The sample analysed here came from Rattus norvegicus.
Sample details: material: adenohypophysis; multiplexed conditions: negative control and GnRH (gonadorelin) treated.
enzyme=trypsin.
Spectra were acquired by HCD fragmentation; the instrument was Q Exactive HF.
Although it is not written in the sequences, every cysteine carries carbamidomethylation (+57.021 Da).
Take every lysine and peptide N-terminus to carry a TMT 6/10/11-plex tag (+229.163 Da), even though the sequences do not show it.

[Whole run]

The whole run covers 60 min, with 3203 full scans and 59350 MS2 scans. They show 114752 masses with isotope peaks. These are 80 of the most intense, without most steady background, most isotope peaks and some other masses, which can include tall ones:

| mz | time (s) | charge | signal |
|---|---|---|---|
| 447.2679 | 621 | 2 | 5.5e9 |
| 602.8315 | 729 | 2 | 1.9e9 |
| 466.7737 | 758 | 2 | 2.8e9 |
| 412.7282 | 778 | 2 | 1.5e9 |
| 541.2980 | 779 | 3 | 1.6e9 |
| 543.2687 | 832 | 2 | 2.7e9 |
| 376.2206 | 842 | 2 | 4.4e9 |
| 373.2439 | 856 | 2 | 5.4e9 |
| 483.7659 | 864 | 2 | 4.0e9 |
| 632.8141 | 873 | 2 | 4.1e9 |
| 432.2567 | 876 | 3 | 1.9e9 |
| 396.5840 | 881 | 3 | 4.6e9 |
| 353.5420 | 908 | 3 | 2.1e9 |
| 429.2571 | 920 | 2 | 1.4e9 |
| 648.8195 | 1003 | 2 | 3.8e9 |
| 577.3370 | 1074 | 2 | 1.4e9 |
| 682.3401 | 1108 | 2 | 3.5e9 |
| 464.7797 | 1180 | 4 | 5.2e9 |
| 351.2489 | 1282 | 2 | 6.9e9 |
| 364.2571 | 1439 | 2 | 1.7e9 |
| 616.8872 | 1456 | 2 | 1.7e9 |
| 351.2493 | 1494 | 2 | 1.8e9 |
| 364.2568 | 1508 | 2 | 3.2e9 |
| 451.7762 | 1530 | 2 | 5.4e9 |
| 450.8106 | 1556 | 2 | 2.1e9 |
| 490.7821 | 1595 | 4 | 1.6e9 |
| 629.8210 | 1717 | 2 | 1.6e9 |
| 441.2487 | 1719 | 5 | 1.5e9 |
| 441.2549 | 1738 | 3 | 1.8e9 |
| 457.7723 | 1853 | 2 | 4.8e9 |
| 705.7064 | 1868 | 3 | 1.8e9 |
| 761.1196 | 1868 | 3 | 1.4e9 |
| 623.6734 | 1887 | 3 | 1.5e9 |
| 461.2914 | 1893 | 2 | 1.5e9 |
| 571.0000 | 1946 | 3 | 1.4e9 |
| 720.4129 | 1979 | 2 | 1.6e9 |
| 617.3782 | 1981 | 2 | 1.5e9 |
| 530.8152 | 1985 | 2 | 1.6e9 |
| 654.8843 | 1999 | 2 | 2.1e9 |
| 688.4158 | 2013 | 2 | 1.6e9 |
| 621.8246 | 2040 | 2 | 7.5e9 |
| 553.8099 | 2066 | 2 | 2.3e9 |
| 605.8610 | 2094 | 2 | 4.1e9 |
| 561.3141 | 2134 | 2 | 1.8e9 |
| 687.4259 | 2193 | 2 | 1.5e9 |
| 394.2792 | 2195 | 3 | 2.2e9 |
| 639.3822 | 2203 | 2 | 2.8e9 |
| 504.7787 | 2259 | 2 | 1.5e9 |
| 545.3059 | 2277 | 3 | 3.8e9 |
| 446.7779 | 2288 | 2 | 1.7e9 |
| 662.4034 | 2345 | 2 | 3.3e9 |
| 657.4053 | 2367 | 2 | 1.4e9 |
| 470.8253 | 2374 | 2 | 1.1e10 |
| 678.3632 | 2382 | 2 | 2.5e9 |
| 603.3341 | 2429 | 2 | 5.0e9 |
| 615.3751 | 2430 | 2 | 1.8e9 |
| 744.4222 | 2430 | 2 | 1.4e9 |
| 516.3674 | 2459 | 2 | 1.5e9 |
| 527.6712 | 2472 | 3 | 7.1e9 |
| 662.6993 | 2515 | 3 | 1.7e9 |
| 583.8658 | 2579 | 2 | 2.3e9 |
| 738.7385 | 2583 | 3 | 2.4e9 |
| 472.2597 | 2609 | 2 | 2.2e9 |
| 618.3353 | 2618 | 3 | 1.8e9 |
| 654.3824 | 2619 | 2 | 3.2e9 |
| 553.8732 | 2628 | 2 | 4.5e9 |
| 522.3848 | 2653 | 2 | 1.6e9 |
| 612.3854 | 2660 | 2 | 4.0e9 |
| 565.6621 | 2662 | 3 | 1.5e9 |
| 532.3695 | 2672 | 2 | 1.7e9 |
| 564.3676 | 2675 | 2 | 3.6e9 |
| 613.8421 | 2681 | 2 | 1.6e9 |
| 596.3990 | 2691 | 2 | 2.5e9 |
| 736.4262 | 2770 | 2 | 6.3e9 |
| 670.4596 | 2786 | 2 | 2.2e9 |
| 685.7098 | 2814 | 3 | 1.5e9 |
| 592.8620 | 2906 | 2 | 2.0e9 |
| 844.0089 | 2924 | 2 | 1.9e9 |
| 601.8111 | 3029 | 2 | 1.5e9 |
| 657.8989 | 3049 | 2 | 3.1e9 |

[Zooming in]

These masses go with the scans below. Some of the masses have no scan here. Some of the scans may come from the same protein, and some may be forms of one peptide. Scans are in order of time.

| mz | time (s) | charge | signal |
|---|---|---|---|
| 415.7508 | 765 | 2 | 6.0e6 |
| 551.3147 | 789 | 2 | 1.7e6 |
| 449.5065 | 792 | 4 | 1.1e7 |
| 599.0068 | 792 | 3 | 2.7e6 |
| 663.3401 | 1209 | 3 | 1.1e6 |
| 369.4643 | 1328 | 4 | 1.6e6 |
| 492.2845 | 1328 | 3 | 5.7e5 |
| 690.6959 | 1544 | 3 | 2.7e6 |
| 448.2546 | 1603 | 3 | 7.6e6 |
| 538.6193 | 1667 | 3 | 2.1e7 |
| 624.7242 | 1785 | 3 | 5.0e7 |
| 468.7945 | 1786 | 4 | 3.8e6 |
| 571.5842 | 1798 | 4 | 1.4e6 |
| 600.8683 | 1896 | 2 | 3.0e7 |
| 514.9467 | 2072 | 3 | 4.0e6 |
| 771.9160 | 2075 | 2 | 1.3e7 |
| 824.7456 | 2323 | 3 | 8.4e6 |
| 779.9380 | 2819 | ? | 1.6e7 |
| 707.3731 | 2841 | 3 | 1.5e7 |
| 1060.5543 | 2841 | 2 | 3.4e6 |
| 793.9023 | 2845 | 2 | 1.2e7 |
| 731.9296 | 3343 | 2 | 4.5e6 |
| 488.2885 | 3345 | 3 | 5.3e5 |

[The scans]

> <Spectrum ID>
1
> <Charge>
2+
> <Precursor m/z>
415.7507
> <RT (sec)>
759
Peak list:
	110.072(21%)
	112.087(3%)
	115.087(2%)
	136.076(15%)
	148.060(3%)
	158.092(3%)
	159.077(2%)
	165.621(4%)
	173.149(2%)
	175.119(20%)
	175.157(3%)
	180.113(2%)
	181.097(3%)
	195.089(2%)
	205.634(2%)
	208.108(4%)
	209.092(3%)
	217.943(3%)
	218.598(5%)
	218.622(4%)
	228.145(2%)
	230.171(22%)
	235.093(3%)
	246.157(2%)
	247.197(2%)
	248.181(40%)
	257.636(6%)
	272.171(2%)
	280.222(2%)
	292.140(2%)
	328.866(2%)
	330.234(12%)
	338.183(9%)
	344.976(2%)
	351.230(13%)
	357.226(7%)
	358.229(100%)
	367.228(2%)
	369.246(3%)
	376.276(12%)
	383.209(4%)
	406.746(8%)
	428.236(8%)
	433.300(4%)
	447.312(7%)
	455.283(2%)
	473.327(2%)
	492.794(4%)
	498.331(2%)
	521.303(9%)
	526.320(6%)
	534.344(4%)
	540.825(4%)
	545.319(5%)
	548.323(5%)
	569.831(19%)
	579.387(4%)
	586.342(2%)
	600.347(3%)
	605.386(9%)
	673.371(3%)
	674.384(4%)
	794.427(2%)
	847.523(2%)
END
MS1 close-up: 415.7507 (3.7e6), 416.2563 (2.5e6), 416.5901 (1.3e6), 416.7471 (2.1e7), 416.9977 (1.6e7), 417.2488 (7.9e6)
Peaks accounted for: none made
First choice: no peptide assigned

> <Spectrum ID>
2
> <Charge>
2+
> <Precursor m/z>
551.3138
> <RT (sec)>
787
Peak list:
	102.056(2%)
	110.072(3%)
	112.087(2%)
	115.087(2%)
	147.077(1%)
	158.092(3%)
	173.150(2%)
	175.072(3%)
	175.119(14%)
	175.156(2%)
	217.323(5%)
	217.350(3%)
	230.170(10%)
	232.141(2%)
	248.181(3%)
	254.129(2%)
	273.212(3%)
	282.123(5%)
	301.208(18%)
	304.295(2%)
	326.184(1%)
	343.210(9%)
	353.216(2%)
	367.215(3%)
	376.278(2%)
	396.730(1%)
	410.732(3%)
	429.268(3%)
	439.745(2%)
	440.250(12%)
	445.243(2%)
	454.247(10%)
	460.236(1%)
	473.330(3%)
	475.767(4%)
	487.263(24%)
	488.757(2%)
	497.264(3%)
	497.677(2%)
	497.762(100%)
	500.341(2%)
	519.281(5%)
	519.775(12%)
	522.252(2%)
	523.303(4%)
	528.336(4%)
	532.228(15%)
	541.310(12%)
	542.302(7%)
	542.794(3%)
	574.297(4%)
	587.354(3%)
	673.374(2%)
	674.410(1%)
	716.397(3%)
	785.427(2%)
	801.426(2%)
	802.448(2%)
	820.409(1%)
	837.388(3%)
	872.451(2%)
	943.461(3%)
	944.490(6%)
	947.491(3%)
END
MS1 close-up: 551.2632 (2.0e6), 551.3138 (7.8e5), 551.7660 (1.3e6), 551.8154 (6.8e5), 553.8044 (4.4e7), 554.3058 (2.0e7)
Peaks accounted for:
  175.12 y1 +R
  232.14 y2 +G
  574.30 y6
  801.43 y8 +QV
  301.21 b1 +A
  429.27 b2 +Q
  528.34 b3 +V
  158.09 y1-NH3
  273.21 a1
  500.34 a3
  112.09 imm(R-NH3)
  230.17 tag ion
First choice: AQVPSTGGR
Reliability: 0.50
Lower-ranked matches: nothing close
From: Ubiquitin carboxyl-terminal hydrolase (Usp20, A6JU13), if the peptide is right

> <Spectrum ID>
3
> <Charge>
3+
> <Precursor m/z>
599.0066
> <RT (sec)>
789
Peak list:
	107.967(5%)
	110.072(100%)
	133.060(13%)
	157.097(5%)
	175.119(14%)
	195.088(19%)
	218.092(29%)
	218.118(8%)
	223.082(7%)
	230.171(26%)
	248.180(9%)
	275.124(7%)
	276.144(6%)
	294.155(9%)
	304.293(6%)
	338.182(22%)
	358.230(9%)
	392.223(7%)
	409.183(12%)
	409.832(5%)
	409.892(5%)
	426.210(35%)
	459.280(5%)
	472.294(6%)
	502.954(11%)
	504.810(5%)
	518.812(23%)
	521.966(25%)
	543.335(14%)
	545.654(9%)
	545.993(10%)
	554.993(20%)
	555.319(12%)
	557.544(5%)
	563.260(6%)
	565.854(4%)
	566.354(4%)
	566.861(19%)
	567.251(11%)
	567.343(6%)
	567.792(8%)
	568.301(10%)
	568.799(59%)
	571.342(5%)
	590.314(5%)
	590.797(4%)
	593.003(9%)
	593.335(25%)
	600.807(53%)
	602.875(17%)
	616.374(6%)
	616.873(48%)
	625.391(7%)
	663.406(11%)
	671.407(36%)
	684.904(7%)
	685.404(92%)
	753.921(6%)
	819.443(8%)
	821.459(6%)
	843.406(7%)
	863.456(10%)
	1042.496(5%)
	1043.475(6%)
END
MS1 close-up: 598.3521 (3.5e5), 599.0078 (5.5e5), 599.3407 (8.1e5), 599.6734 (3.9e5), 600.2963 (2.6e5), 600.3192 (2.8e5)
Peaks accounted for:
  133.06 y1 +N
  426.21 y4 +HGV
  563.26 y5 +H
  358.23 b2 +GA
  459.28 b3 +T
  518.81 b6++ +YGK
  567.34 b7++ +P
  616.87 b8++ +V
  685.40 b9++ +H
  753.92 b10++ +H
  409.18 y4-NH3
  593.00 prec-H2O+++
  593.34 prec-NH3+++
  294.16 internal-HGV
  110.07 imm(H)
  230.17 tag ion
First choice: GATYGKPVHHGVN
Reliability: 0.99
Lower-ranked matches: nothing close
From: Large ribosomal subunit protein eL15 (Rpl15, P61314)

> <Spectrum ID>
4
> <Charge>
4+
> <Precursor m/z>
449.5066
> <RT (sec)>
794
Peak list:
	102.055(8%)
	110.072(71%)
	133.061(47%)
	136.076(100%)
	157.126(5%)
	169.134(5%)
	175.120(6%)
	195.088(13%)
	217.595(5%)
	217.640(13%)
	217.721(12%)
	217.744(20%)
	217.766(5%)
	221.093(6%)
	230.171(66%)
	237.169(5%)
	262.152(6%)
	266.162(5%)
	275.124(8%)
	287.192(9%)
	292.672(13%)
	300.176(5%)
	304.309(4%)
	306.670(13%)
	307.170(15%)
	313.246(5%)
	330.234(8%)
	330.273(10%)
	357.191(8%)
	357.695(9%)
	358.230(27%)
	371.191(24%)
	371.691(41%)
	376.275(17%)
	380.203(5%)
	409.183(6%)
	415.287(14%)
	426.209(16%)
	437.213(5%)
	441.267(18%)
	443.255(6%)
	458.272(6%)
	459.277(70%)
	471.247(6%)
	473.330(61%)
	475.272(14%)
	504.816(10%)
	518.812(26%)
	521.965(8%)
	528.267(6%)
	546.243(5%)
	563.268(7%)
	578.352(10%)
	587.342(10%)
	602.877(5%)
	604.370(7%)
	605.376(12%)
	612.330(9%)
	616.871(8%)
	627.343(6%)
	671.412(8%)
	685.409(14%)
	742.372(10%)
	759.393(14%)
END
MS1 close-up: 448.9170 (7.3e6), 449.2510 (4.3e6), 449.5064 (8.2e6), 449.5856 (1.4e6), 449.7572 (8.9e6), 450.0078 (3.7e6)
The same neutral mass as scan 3, at another charge and at about the same time. Recurring here: scan 3's b2, b3, b6++, b8++, b9++, y1, y4 and y5.
Peaks accounted for:
  133.06 y1 +N
  426.21 y4 +HGV
  563.27 y5 +H
  759.39 y7 +PV
  380.20 y7++
  587.34 y9++ +GK
  287.19 b1 +G
  358.23 b2 +A
  459.28 b3 +T
  518.81 b6++ +YGK
  616.87 b8++ +PV
  685.41 b9++ +H
  521.97 b11+++ +HG
  409.18 y4-NH3
  546.24 y5-NH3
  742.37 y7-NH3
  441.27 b3-H2O
  330.23 a2
  195.09 internal-HG
  221.09 internal-YG
  275.12 internal-HH
  415.29 internal-GK
  471.25 internal-PVHH
  528.27 internal-PVHHG
  578.35 internal-YGK
  110.07 imm(H)
  136.08 imm(Y)
  230.17 tag ion
First choice: GATYGKPVHHGVN
Reliability: 0.99
Lower-ranked matches: nothing close
From: Large ribosomal subunit protein eL15 (Rpl15, P61314)

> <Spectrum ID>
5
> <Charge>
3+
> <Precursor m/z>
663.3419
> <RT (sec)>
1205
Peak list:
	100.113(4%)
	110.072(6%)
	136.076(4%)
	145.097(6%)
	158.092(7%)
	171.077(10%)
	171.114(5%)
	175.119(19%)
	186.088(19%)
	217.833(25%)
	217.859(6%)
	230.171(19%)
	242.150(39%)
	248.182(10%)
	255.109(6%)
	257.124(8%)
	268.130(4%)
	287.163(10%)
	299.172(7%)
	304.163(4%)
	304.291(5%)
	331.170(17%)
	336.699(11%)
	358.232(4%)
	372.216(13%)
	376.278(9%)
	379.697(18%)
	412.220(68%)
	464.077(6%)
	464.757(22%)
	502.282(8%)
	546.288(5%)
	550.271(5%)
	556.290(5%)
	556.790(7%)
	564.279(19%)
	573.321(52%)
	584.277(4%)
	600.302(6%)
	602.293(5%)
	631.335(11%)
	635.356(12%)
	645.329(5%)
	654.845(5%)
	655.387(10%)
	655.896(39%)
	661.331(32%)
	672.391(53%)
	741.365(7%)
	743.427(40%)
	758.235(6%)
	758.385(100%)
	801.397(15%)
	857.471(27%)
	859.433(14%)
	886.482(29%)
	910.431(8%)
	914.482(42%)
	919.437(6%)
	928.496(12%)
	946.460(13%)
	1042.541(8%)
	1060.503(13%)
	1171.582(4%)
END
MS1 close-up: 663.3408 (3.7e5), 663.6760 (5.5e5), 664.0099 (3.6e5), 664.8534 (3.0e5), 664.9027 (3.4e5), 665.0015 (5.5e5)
Peaks accounted for:
  175.12 y1 +R
  304.16 y2 +E
  564.28 y4 +PY
  661.33 y5 +P
  331.17 y5++
  758.39 y6 +P
  379.70 y6++
  859.43 y7 +T
  946.46 y8 +S
  1060.50 y9 +N
  502.28 b3 +SQG
  573.32 b4 +A
  672.39 b5 +V
  743.43 b6 +A
  857.47 b7 +N
  928.50 b8 +A
  1042.54 b9 +N
  158.09 y1-NH3
  741.37 y6-NH3
  556.29 b4-NH3
  171.11 internal-AV
  186.09 internal-QG
  242.15 internal-AVA
  257.12 internal-QGA
  299.17 internal-GAVA
  584.28 internal-PPPYE
  136.08 imm(Y)
  230.17 tag ion
First choice: SQGAVANANSTPPPYER
Reliability: 0.99
Lower-ranked matches: nothing close
From: RNA-binding protein 14 (Rbm14, M0R9Q1)

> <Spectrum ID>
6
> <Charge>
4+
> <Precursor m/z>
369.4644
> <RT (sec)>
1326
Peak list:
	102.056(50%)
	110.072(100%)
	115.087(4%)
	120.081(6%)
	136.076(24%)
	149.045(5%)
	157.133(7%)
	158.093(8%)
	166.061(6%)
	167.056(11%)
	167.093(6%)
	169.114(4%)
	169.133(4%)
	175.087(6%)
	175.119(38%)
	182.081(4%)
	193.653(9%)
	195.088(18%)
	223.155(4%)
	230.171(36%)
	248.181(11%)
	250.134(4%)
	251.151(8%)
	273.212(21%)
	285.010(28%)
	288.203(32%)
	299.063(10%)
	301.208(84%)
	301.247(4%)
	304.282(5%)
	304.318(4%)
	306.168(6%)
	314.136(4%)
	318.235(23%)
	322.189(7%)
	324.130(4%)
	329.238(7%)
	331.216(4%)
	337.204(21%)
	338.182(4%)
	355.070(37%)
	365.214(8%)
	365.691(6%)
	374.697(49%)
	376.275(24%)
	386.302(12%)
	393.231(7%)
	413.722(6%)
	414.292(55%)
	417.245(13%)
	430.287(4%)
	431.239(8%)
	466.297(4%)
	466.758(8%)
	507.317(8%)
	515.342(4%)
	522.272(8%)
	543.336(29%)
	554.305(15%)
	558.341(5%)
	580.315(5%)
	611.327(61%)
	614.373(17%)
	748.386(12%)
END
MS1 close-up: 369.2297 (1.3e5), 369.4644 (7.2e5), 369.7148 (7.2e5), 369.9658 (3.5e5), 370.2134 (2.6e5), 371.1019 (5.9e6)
Peaks accounted for:
  175.12 y1 +R
  288.20 y2 +L
  417.25 y3 +E
  554.31 y4 +H
  611.33 y5 +G
  306.17 y5++
  748.39 y6 +H
  374.70 y6++
  250.13 y6+++
  431.24 y7++ +L
  466.76 y8++ +A
  301.21 b1 +A
  414.29 b2 +I
  543.34 b3 +E
  614.37 b4 +A
  158.09 y1-NH3
  365.69 y6-H2O++
  522.27 y9-H2O++
  273.21 a1
  386.30 a2
  515.34 a3
  167.09 internal-HG-CO
  195.09 internal-HG
  223.16 internal-LH-CO
  251.15 internal-LH
  322.19 internal-ALH
  324.13 internal-GHE
  102.06 imm(E)
  110.07 imm(H)
  230.17 tag ion
First choice: AIEALHGHELR
Reliability: 0.99
Lower-ranked matches: nothing close
From: RNA-binding protein 14 (Rbm14, M0R9Q1)

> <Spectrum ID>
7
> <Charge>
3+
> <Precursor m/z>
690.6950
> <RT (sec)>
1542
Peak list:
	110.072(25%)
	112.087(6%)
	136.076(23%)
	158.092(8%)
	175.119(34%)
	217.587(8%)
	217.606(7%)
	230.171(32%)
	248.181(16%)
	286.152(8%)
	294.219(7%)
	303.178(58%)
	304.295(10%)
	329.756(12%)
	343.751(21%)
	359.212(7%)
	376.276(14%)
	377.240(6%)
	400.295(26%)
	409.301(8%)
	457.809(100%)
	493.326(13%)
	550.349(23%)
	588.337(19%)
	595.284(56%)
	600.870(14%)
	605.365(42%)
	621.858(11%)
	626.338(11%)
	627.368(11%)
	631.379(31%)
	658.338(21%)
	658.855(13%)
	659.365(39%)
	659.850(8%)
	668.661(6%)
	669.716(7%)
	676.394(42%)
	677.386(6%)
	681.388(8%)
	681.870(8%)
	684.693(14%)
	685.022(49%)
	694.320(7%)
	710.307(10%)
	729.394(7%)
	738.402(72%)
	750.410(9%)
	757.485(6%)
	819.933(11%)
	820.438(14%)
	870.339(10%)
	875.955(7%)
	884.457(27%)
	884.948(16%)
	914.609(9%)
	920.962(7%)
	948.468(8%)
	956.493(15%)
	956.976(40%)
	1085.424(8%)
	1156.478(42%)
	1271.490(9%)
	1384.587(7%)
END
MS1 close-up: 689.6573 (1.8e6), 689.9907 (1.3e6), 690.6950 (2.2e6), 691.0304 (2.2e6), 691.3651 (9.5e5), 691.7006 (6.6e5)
Peaks accounted for:
  175.12 y1 +R
  303.18 y2 +Q
  595.28 y4 +YE
  710.31 y5 +D
  870.34 y6 +C
  1085.42 y8 +NT
  1156.48 y9 +A
  1271.49 y10 +D
  1384.59 y11 +L
  294.22 b1++ +K
  343.75 b2++ +V
  400.30 b3++ +L
  914.61 b4 +D
  457.81 b4++
  493.33 b5++ +A
  550.35 b6++ +N
  600.87 b7++ +T
  738.40 b9++ +CD
  819.93 b10++ +Y
  884.46 b11++ +E
  158.09 y1-NH3
  286.15 y2-NH3
  729.39 b9-H2O++
  684.69 prec-H2O+++
  685.02 prec-NH3+++
  112.09 imm(R-NH3)
  136.08 imm(Y)
  230.17 tag ion
  820.44 b10++ iso1
First choice: KVLDANTCDYEQR
Reliability: 0.99
Lower-ranked matches: nothing close
From: MAP/microtubule affinity-regulating kinase 3 (Mark3, Q8VHF0) (or a close relative)

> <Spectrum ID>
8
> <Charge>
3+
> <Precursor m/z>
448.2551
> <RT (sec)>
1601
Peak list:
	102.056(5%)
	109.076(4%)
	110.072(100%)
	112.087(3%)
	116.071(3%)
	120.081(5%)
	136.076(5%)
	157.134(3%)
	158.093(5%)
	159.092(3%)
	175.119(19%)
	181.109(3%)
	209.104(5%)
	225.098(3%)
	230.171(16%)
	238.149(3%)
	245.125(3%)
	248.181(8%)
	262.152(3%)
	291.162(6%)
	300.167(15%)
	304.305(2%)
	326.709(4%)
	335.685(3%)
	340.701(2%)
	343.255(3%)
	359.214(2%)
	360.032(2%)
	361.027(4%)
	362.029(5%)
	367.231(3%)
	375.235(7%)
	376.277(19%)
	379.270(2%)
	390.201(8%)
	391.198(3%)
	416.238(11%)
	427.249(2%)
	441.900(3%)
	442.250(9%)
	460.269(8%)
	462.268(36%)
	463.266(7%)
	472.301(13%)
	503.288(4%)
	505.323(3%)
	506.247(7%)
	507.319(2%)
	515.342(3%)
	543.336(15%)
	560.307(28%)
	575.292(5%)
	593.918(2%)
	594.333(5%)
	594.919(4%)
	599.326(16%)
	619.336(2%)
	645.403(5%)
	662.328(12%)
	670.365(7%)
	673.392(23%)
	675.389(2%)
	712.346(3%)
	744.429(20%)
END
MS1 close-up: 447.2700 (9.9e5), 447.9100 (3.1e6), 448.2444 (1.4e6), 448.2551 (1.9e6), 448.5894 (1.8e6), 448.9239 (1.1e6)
Peaks accounted for:
  175.12 y1 +R
  262.15 y2 +S
  375.24 y3 +L
  462.27 y4 +S
  599.33 y5 +H
  300.17 y5++
  670.37 y6 +A
  335.69 y6++
  390.20 b1 +C
  503.29 b2 +L
  560.31 b3 +G
  673.39 b4 +L
  744.43 b5 +A
  158.09 y1-NH3
  245.13 y2-NH3
  291.16 y5-H2O++
  442.25 prec-H2O+++
  181.11 internal-AH-CO
  209.10 internal-AH
  225.10 internal-HS
  110.07 imm(H)
  112.09 imm(R-NH3)
  230.17 tag ion
First choice: CLGLAHSLSR
Reliability: 0.99
Lower-ranked matches: nothing close
From: Nucleolar protein 58 (Nop58, Q9QZ86)

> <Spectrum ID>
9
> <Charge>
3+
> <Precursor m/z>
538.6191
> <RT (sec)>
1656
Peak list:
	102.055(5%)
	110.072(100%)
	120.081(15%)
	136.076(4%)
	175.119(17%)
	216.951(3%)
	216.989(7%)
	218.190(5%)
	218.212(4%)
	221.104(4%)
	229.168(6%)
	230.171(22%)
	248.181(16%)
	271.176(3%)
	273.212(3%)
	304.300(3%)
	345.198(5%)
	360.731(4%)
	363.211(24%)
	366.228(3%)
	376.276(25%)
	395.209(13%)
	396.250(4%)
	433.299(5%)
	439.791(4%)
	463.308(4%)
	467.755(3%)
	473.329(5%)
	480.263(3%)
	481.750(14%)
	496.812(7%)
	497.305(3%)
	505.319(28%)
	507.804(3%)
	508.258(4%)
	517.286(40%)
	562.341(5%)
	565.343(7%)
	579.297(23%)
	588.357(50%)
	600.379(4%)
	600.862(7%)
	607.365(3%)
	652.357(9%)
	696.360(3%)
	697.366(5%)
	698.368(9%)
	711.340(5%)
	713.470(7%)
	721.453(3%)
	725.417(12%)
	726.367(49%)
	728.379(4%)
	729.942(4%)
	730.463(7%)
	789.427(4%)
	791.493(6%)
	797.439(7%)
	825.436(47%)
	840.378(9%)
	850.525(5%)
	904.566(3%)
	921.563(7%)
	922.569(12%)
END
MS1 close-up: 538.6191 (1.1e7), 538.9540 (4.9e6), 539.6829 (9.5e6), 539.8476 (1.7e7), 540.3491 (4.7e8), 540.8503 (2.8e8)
Peaks accounted for:
  376.28 y1 +K
  505.32 y2 +E
  652.36 y3 +M[+15.9949]
  395.21 y4++ +H
  345.20 b1 +D
  508.26 b2 +Y
  579.30 b3 +A
  726.37 b4 +F
  825.44 b5 +V
  481.75 b6++ +H
  588.36 y3-CH4SO
  725.42 y4-CH4SO
  363.21 y4-CH4SO++
  480.26 a2
  698.37 a4
  797.44 a5
  517.29 prec-CH4SO+++
  102.06 imm(E)
  110.07 imm(H)
  120.08 imm(F)
  136.08 imm(Y)
  230.17 tag ion
First choice: DYAFVHM[+15.9949]EK
Reliability: 0.99
Lower-ranked matches: nothing close
From: RNA-binding protein 14 (Rbm14, M0R9Q1)

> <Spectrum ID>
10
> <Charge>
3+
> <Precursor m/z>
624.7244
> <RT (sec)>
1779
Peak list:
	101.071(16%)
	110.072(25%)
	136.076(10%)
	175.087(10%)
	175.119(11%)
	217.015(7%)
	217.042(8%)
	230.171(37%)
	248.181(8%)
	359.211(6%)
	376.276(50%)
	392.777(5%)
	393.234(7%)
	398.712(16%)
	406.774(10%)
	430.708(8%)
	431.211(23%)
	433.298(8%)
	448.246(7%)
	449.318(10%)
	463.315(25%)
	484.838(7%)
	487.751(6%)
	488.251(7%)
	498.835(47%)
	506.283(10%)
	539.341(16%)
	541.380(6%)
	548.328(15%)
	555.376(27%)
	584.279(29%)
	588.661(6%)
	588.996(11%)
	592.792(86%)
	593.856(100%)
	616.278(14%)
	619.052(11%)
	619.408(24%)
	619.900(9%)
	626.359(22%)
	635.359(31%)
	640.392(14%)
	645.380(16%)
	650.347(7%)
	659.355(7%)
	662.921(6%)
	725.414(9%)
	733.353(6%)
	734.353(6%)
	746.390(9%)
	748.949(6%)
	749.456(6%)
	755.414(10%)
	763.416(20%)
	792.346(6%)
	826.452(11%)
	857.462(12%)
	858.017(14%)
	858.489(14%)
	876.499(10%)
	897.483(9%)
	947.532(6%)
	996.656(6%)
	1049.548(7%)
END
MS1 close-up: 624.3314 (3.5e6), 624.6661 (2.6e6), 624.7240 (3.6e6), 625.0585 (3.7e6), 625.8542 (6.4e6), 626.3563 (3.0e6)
Peaks accounted for:
  376.28 y1 +K
  548.33 y3 +GD
  635.36 y4 +S
  763.42 y5 +Q
  876.50 y6 +I
  947.53 y7 +A
  406.77 b4++
  463.32 b5++ +L
  996.66 b6 +A
  498.84 b6++
  555.38 b7++ +I
  619.41 b8++ +Q
  662.92 b9++ +S
  748.95 b11++ +GD
  746.39 y5-NH3
  858.49 y6-H2O
  619.05 prec-NH3+++
  101.07 imm(Q)
  230.17 tag ion
  749.46 b11++ iso1
First choice: KGPALAIQSGDK
Reliability: 0.99
Lower-ranked matches: nothing close
From: RNA-binding protein 14 (Rbm14, M0R9Q1)

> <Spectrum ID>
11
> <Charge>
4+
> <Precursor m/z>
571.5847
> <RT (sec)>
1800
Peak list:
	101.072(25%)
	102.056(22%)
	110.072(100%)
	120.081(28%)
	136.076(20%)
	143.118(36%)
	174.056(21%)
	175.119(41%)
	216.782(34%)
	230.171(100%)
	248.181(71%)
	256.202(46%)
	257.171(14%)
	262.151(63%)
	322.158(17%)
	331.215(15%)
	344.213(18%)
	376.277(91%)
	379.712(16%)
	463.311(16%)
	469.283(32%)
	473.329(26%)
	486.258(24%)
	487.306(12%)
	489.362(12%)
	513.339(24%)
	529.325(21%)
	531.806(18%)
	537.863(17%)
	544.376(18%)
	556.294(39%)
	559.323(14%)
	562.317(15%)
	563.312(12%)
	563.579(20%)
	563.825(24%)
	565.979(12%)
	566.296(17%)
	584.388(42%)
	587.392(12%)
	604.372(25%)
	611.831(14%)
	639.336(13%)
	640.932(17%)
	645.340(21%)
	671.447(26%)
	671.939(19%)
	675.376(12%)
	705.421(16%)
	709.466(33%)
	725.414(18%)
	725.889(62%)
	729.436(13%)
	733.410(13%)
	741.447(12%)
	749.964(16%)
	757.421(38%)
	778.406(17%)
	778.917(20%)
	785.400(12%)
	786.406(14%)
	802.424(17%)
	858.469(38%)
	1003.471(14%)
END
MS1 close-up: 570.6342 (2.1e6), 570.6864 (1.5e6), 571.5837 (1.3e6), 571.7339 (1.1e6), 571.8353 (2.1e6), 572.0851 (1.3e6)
Peaks accounted for:
  376.28 y1 +K
  513.34 y2 +H
  257.17 y2++
  709.47 y4 +PV
  584.39 y6++ +TK
  640.93 y7++ +I
  749.96 y8++ +W[+31.9898]
  344.21 b1 +N
  556.29 b3 +PD
  785.40 b5 +TQ
  1003.47 b6 +W[+31.9898]
  741.45 y8-NH3++
  639.34 b4-H2O
  778.92 b9-H2O++
  101.07 imm(Q)
  110.07 imm(H)
  230.17 tag ion
First choice: NPDTQW[+31.9898]ITKPVHK
Reliability: 0.90
Lower-ranked matches: nothing close
From: Large ribosomal subunit protein eL15 (Rpl15, P61314)

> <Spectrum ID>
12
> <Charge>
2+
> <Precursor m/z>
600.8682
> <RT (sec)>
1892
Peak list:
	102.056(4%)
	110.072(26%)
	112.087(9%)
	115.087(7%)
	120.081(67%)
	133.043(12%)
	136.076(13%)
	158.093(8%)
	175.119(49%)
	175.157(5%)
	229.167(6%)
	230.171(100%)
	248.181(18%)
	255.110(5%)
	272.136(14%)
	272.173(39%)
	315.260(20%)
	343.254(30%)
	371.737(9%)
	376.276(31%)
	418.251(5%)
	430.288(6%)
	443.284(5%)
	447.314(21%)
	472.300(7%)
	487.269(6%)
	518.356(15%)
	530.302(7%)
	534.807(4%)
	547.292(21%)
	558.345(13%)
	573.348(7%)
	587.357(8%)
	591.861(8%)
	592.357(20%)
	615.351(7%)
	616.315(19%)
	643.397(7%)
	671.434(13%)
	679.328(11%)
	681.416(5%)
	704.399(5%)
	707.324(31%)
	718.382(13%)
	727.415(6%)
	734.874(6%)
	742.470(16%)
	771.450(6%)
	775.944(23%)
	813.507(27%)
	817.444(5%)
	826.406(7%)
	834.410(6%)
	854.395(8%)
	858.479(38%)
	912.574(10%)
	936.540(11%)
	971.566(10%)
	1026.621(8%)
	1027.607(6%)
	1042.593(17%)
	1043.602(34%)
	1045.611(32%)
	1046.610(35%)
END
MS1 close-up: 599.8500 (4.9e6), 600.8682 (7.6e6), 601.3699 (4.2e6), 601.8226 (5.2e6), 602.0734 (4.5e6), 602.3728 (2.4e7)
Peaks accounted for:
  175.12 y1 +R
  530.30 y5
  643.40 y6 +L
  771.45 y7 +Q
  858.48 y8 +S
  343.25 b1 +I
  430.29 b2 +S
  558.35 b3 +Q
  671.43 b4 +L
  742.47 b5 +A
  813.51 b6 +A
  912.57 b7 +V
  1026.62 b8 +N
  158.09 y1-NH3
  272.14 y2-NH3
  315.26 a1
  591.86 prec-H2O++
  592.36 prec-NH3++
  112.09 imm(R-NH3)
  230.17 tag ion
First choice: ISQLAAVNR
Reliability: 0.99
Lower-ranked matches: nothing close
From: PML nuclear body scaffold (Pml, F1M589)

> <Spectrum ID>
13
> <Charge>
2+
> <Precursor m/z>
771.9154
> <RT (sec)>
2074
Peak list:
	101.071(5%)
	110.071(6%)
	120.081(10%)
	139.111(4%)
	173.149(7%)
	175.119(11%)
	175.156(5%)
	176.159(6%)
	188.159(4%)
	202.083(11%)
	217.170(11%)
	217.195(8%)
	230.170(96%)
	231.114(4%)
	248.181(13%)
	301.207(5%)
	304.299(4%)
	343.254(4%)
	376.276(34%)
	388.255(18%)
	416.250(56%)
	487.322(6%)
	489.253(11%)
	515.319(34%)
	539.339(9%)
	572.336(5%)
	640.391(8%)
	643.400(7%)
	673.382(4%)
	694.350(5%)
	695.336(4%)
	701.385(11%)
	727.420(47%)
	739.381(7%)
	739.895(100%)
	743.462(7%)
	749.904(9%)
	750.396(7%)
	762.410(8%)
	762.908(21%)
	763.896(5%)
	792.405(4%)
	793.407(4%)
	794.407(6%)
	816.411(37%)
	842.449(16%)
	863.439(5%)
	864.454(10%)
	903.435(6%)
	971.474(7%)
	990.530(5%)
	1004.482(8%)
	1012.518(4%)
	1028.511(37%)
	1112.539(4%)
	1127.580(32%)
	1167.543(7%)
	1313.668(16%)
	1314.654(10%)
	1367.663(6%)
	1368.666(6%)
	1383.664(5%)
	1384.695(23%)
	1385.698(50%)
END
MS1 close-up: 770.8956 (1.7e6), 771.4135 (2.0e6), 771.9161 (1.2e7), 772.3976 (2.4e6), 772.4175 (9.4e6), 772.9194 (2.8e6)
Peaks accounted for:
  376.28 y1 +K
  539.34 y2 +Y
  640.39 y3 +T
  727.42 y4 +S
  842.45 y5 +D
  1028.51 y7 +GE
  1127.58 y8 +V
  416.25 b1 +W
  515.32 b2 +V
  572.34 b3 +G
  701.39 b4 +E
  816.41 b5 +D
  903.44 b6 +S
  1004.48 b7 +T
  1167.54 b8 +Y
  388.26 a1
  487.32 a2
  762.91 prec-H2O++
  230.17 tag ion
First choice: WVGEDSTYK
Reliability: 0.99
Lower-ranked matches: nothing close
From: Large ribosomal subunit protein eL15 (Rpl15, P61314)

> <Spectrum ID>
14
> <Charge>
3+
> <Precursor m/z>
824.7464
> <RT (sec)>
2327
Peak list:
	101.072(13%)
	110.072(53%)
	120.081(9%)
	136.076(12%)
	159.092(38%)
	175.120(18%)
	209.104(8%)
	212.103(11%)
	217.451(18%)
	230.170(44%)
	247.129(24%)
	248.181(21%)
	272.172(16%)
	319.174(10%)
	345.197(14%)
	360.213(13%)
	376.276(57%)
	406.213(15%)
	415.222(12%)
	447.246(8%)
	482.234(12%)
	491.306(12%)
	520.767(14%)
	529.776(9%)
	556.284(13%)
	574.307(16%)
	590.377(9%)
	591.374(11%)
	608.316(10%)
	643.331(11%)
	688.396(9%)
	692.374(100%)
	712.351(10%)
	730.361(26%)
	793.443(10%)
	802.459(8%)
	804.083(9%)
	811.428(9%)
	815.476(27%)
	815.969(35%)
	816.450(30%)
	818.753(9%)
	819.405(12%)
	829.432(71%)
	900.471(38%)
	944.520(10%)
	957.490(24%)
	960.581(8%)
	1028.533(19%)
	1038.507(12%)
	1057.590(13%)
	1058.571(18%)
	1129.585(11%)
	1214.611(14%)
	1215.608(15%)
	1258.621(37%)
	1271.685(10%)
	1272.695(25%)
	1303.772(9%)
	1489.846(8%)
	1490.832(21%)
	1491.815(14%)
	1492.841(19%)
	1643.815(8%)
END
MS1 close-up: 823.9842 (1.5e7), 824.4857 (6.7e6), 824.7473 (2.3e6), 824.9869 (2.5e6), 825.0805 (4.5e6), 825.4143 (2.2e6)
Peaks accounted for:
  175.12 y1 +R
  319.17 y3 +GS
  482.23 y4 +Y
  692.37 y6 +PL
  415.22 y7++ +H
  900.47 y8 +A
  1028.53 y9 +Q
  1214.61 y10 +W
  643.33 b3 +SYY
  730.36 b4 +S
  829.43 b5 +V
  957.49 b6 +Q
  1129.59 b8 +TA
  1258.62 b9 +E
  406.21 y7-H2O++
  712.35 b4-H2O
  811.43 b5-H2O
  209.10 internal-AH
  101.07 imm(Q)
  110.07 imm(H)
  136.08 imm(Y)
  159.09 imm(W)
  230.17 tag ion
  1215.61 y10 iso1
First choice: SYYSVQTAEWQAHPLYGSR
Reliability: 0.99
Lower-ranked matches: nothing close
From: Pcyox1l protein (Pcyox1l, B5DEI0)

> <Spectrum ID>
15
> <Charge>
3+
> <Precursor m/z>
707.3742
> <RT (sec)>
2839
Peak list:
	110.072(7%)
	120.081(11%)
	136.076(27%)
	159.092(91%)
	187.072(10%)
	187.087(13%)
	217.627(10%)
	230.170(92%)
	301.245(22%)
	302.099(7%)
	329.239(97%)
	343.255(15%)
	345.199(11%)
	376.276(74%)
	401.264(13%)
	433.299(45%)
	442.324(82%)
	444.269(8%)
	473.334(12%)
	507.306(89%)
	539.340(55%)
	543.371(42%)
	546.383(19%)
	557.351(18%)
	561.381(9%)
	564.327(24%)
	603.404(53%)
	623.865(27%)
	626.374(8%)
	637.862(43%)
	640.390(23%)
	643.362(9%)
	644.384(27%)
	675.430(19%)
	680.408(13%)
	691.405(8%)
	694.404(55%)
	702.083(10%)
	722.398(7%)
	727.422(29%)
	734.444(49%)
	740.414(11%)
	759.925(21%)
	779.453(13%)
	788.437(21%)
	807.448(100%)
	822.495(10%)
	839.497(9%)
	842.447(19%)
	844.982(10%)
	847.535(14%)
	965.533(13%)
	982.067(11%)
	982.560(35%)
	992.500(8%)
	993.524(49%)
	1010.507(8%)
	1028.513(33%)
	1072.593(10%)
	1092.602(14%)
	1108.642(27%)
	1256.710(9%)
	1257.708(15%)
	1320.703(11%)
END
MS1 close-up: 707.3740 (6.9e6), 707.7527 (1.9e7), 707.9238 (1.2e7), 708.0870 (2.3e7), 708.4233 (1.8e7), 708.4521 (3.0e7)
Relative to scan 13, this peptide measures about 577.28 Da heavier. Recurring here: that scan's y1, y2, y3, y4, y5 and y7. Moved by the same mass: that scan's b1 to 993.52 (b6 here), b2 to 1092.60 (b7 here).
Peaks accounted for:
  376.28 y1 +K
  539.34 y2 +Y
  640.39 y3 +T
  727.42 y4 +S
  842.45 y5 +D
  1028.51 y7 +GE
  329.24 b1 +V
  442.32 b2 +L
  557.35 b3 +N[+0.9840]
  644.38 b4 +S
  807.45 b5 +Y
  993.52 b6 +W
  1092.60 b7 +V
  1010.51 y7-H2O
  626.37 b4-H2O
  301.25 a1
  779.45 a5
  965.53 a6
  187.07 internal-GE
  302.10 internal-GED
  136.08 imm(Y)
  159.09 imm(W)
  230.17 tag ion
First choice: VLN[+0.9840]SYWVGEDSTYK
Reliability: 0.99
Lower-ranked matches: nothing close
From: Large ribosomal subunit protein eL15 (Rpl15, P61314)

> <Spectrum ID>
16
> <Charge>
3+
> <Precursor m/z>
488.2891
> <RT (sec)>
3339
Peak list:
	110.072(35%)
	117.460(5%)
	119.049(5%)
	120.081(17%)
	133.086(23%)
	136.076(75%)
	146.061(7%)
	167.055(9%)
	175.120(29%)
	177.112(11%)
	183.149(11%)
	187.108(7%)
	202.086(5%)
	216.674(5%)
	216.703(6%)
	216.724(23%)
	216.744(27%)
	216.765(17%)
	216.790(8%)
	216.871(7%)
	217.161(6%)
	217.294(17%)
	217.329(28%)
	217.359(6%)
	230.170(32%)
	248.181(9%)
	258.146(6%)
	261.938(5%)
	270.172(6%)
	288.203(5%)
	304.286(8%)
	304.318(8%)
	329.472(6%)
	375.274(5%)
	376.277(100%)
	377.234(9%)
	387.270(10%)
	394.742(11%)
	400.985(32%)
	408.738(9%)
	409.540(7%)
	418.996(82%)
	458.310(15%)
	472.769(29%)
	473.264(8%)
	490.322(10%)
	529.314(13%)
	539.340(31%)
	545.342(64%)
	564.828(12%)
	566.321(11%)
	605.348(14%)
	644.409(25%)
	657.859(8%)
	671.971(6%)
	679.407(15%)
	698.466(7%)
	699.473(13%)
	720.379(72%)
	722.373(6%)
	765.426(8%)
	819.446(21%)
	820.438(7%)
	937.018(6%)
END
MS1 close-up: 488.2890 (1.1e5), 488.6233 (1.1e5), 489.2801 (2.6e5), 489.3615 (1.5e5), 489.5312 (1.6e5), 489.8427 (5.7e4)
Peaks accounted for:
  175.12 y1 +R
  288.20 y2 +L
  387.27 y3 +V
  458.31 y4 +A
  545.34 y5 +S
  644.41 y6 +V
  377.23 b1 +F
  490.32 b2 +I
  605.35 b3 +D
  720.38 b4 +D
  819.45 b5 +V
  258.15 internal-VSA
  120.08 imm(F)
  230.17 tag ion
First choice: FIDDVVSAVLR
Reliability: 0.99
Lower-ranked matches: nothing close
From: Pcyox1l protein (Pcyox1l, B5DEI0)

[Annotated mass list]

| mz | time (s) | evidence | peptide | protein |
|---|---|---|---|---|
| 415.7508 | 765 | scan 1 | unassigned | - |
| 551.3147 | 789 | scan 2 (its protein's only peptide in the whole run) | AQVPSTGGR (uncertain) | Usp20, if the peptide is right (rests on one peptide) |
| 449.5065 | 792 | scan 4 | GATYGKPVHHGVN | Rpl15 |
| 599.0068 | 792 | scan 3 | GATYGKPVHHGVN | Rpl15 |
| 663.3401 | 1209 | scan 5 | SQGAVANANSTPPPYER | Rbm14 |
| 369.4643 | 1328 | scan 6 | AIEALHGHELR | Rbm14 |
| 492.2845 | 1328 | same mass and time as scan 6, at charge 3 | AIEALHGHELR | Rbm14 |
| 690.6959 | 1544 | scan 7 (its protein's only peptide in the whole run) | KVLDANTCDYEQR | Mark3 (or a close relative) (rests on one peptide) |
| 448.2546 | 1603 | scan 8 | CLGLAHSLSR | Nop58 |
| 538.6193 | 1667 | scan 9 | DYAFVHM[+15.9949]EK | Rbm14 |
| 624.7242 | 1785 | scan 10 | KGPALAIQSGDK | Rbm14 |
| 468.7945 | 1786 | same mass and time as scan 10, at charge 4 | KGPALAIQSGDK | Rbm14 |
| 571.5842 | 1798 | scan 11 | NPDTQW[+31.9898]ITKPVHK | Rpl15 |
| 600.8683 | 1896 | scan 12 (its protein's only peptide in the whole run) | ISQLAAVNR | Pml (rests on one peptide) |
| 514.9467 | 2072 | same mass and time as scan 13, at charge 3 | WVGEDSTYK | Rpl15 |
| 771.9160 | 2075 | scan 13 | WVGEDSTYK | Rpl15 |
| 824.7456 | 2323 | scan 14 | SYYSVQTAEWQAHPLYGSR | Pcyox1l |
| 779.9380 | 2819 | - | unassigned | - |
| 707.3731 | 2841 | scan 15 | VLN[+0.9840]SYWVGEDSTYK | Rpl15 |
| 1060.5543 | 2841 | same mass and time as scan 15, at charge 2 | VLN[+0.9840]SYWVGEDSTYK | Rpl15 |
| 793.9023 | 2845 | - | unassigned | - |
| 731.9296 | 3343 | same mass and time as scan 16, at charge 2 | FIDDVVSAVLR | Pcyox1l |
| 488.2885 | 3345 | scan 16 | FIDDVVSAVLR | Pcyox1l |

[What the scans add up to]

- Scans 3, 4, 11, 13 and 15: 4 peptides of Large ribosomal subunit protein eL15 (Rpl15, P61314). These scans cover residues 78-90, 115-128 and 145-157 of its 204 residues.
- Scans 5, 6, 9 and 10: 4 peptides of RNA-binding protein 14 (Rbm14, M0R9Q1). These scans cover residues 51-61, 113-121, 153-164 and 562-578 of its 669 residues.
- Scans 14 and 16: 2 peptides of Pcyox1l protein (Pcyox1l, B5DEI0). These scans cover residues 204-214 and 413-431 of its 494 residues.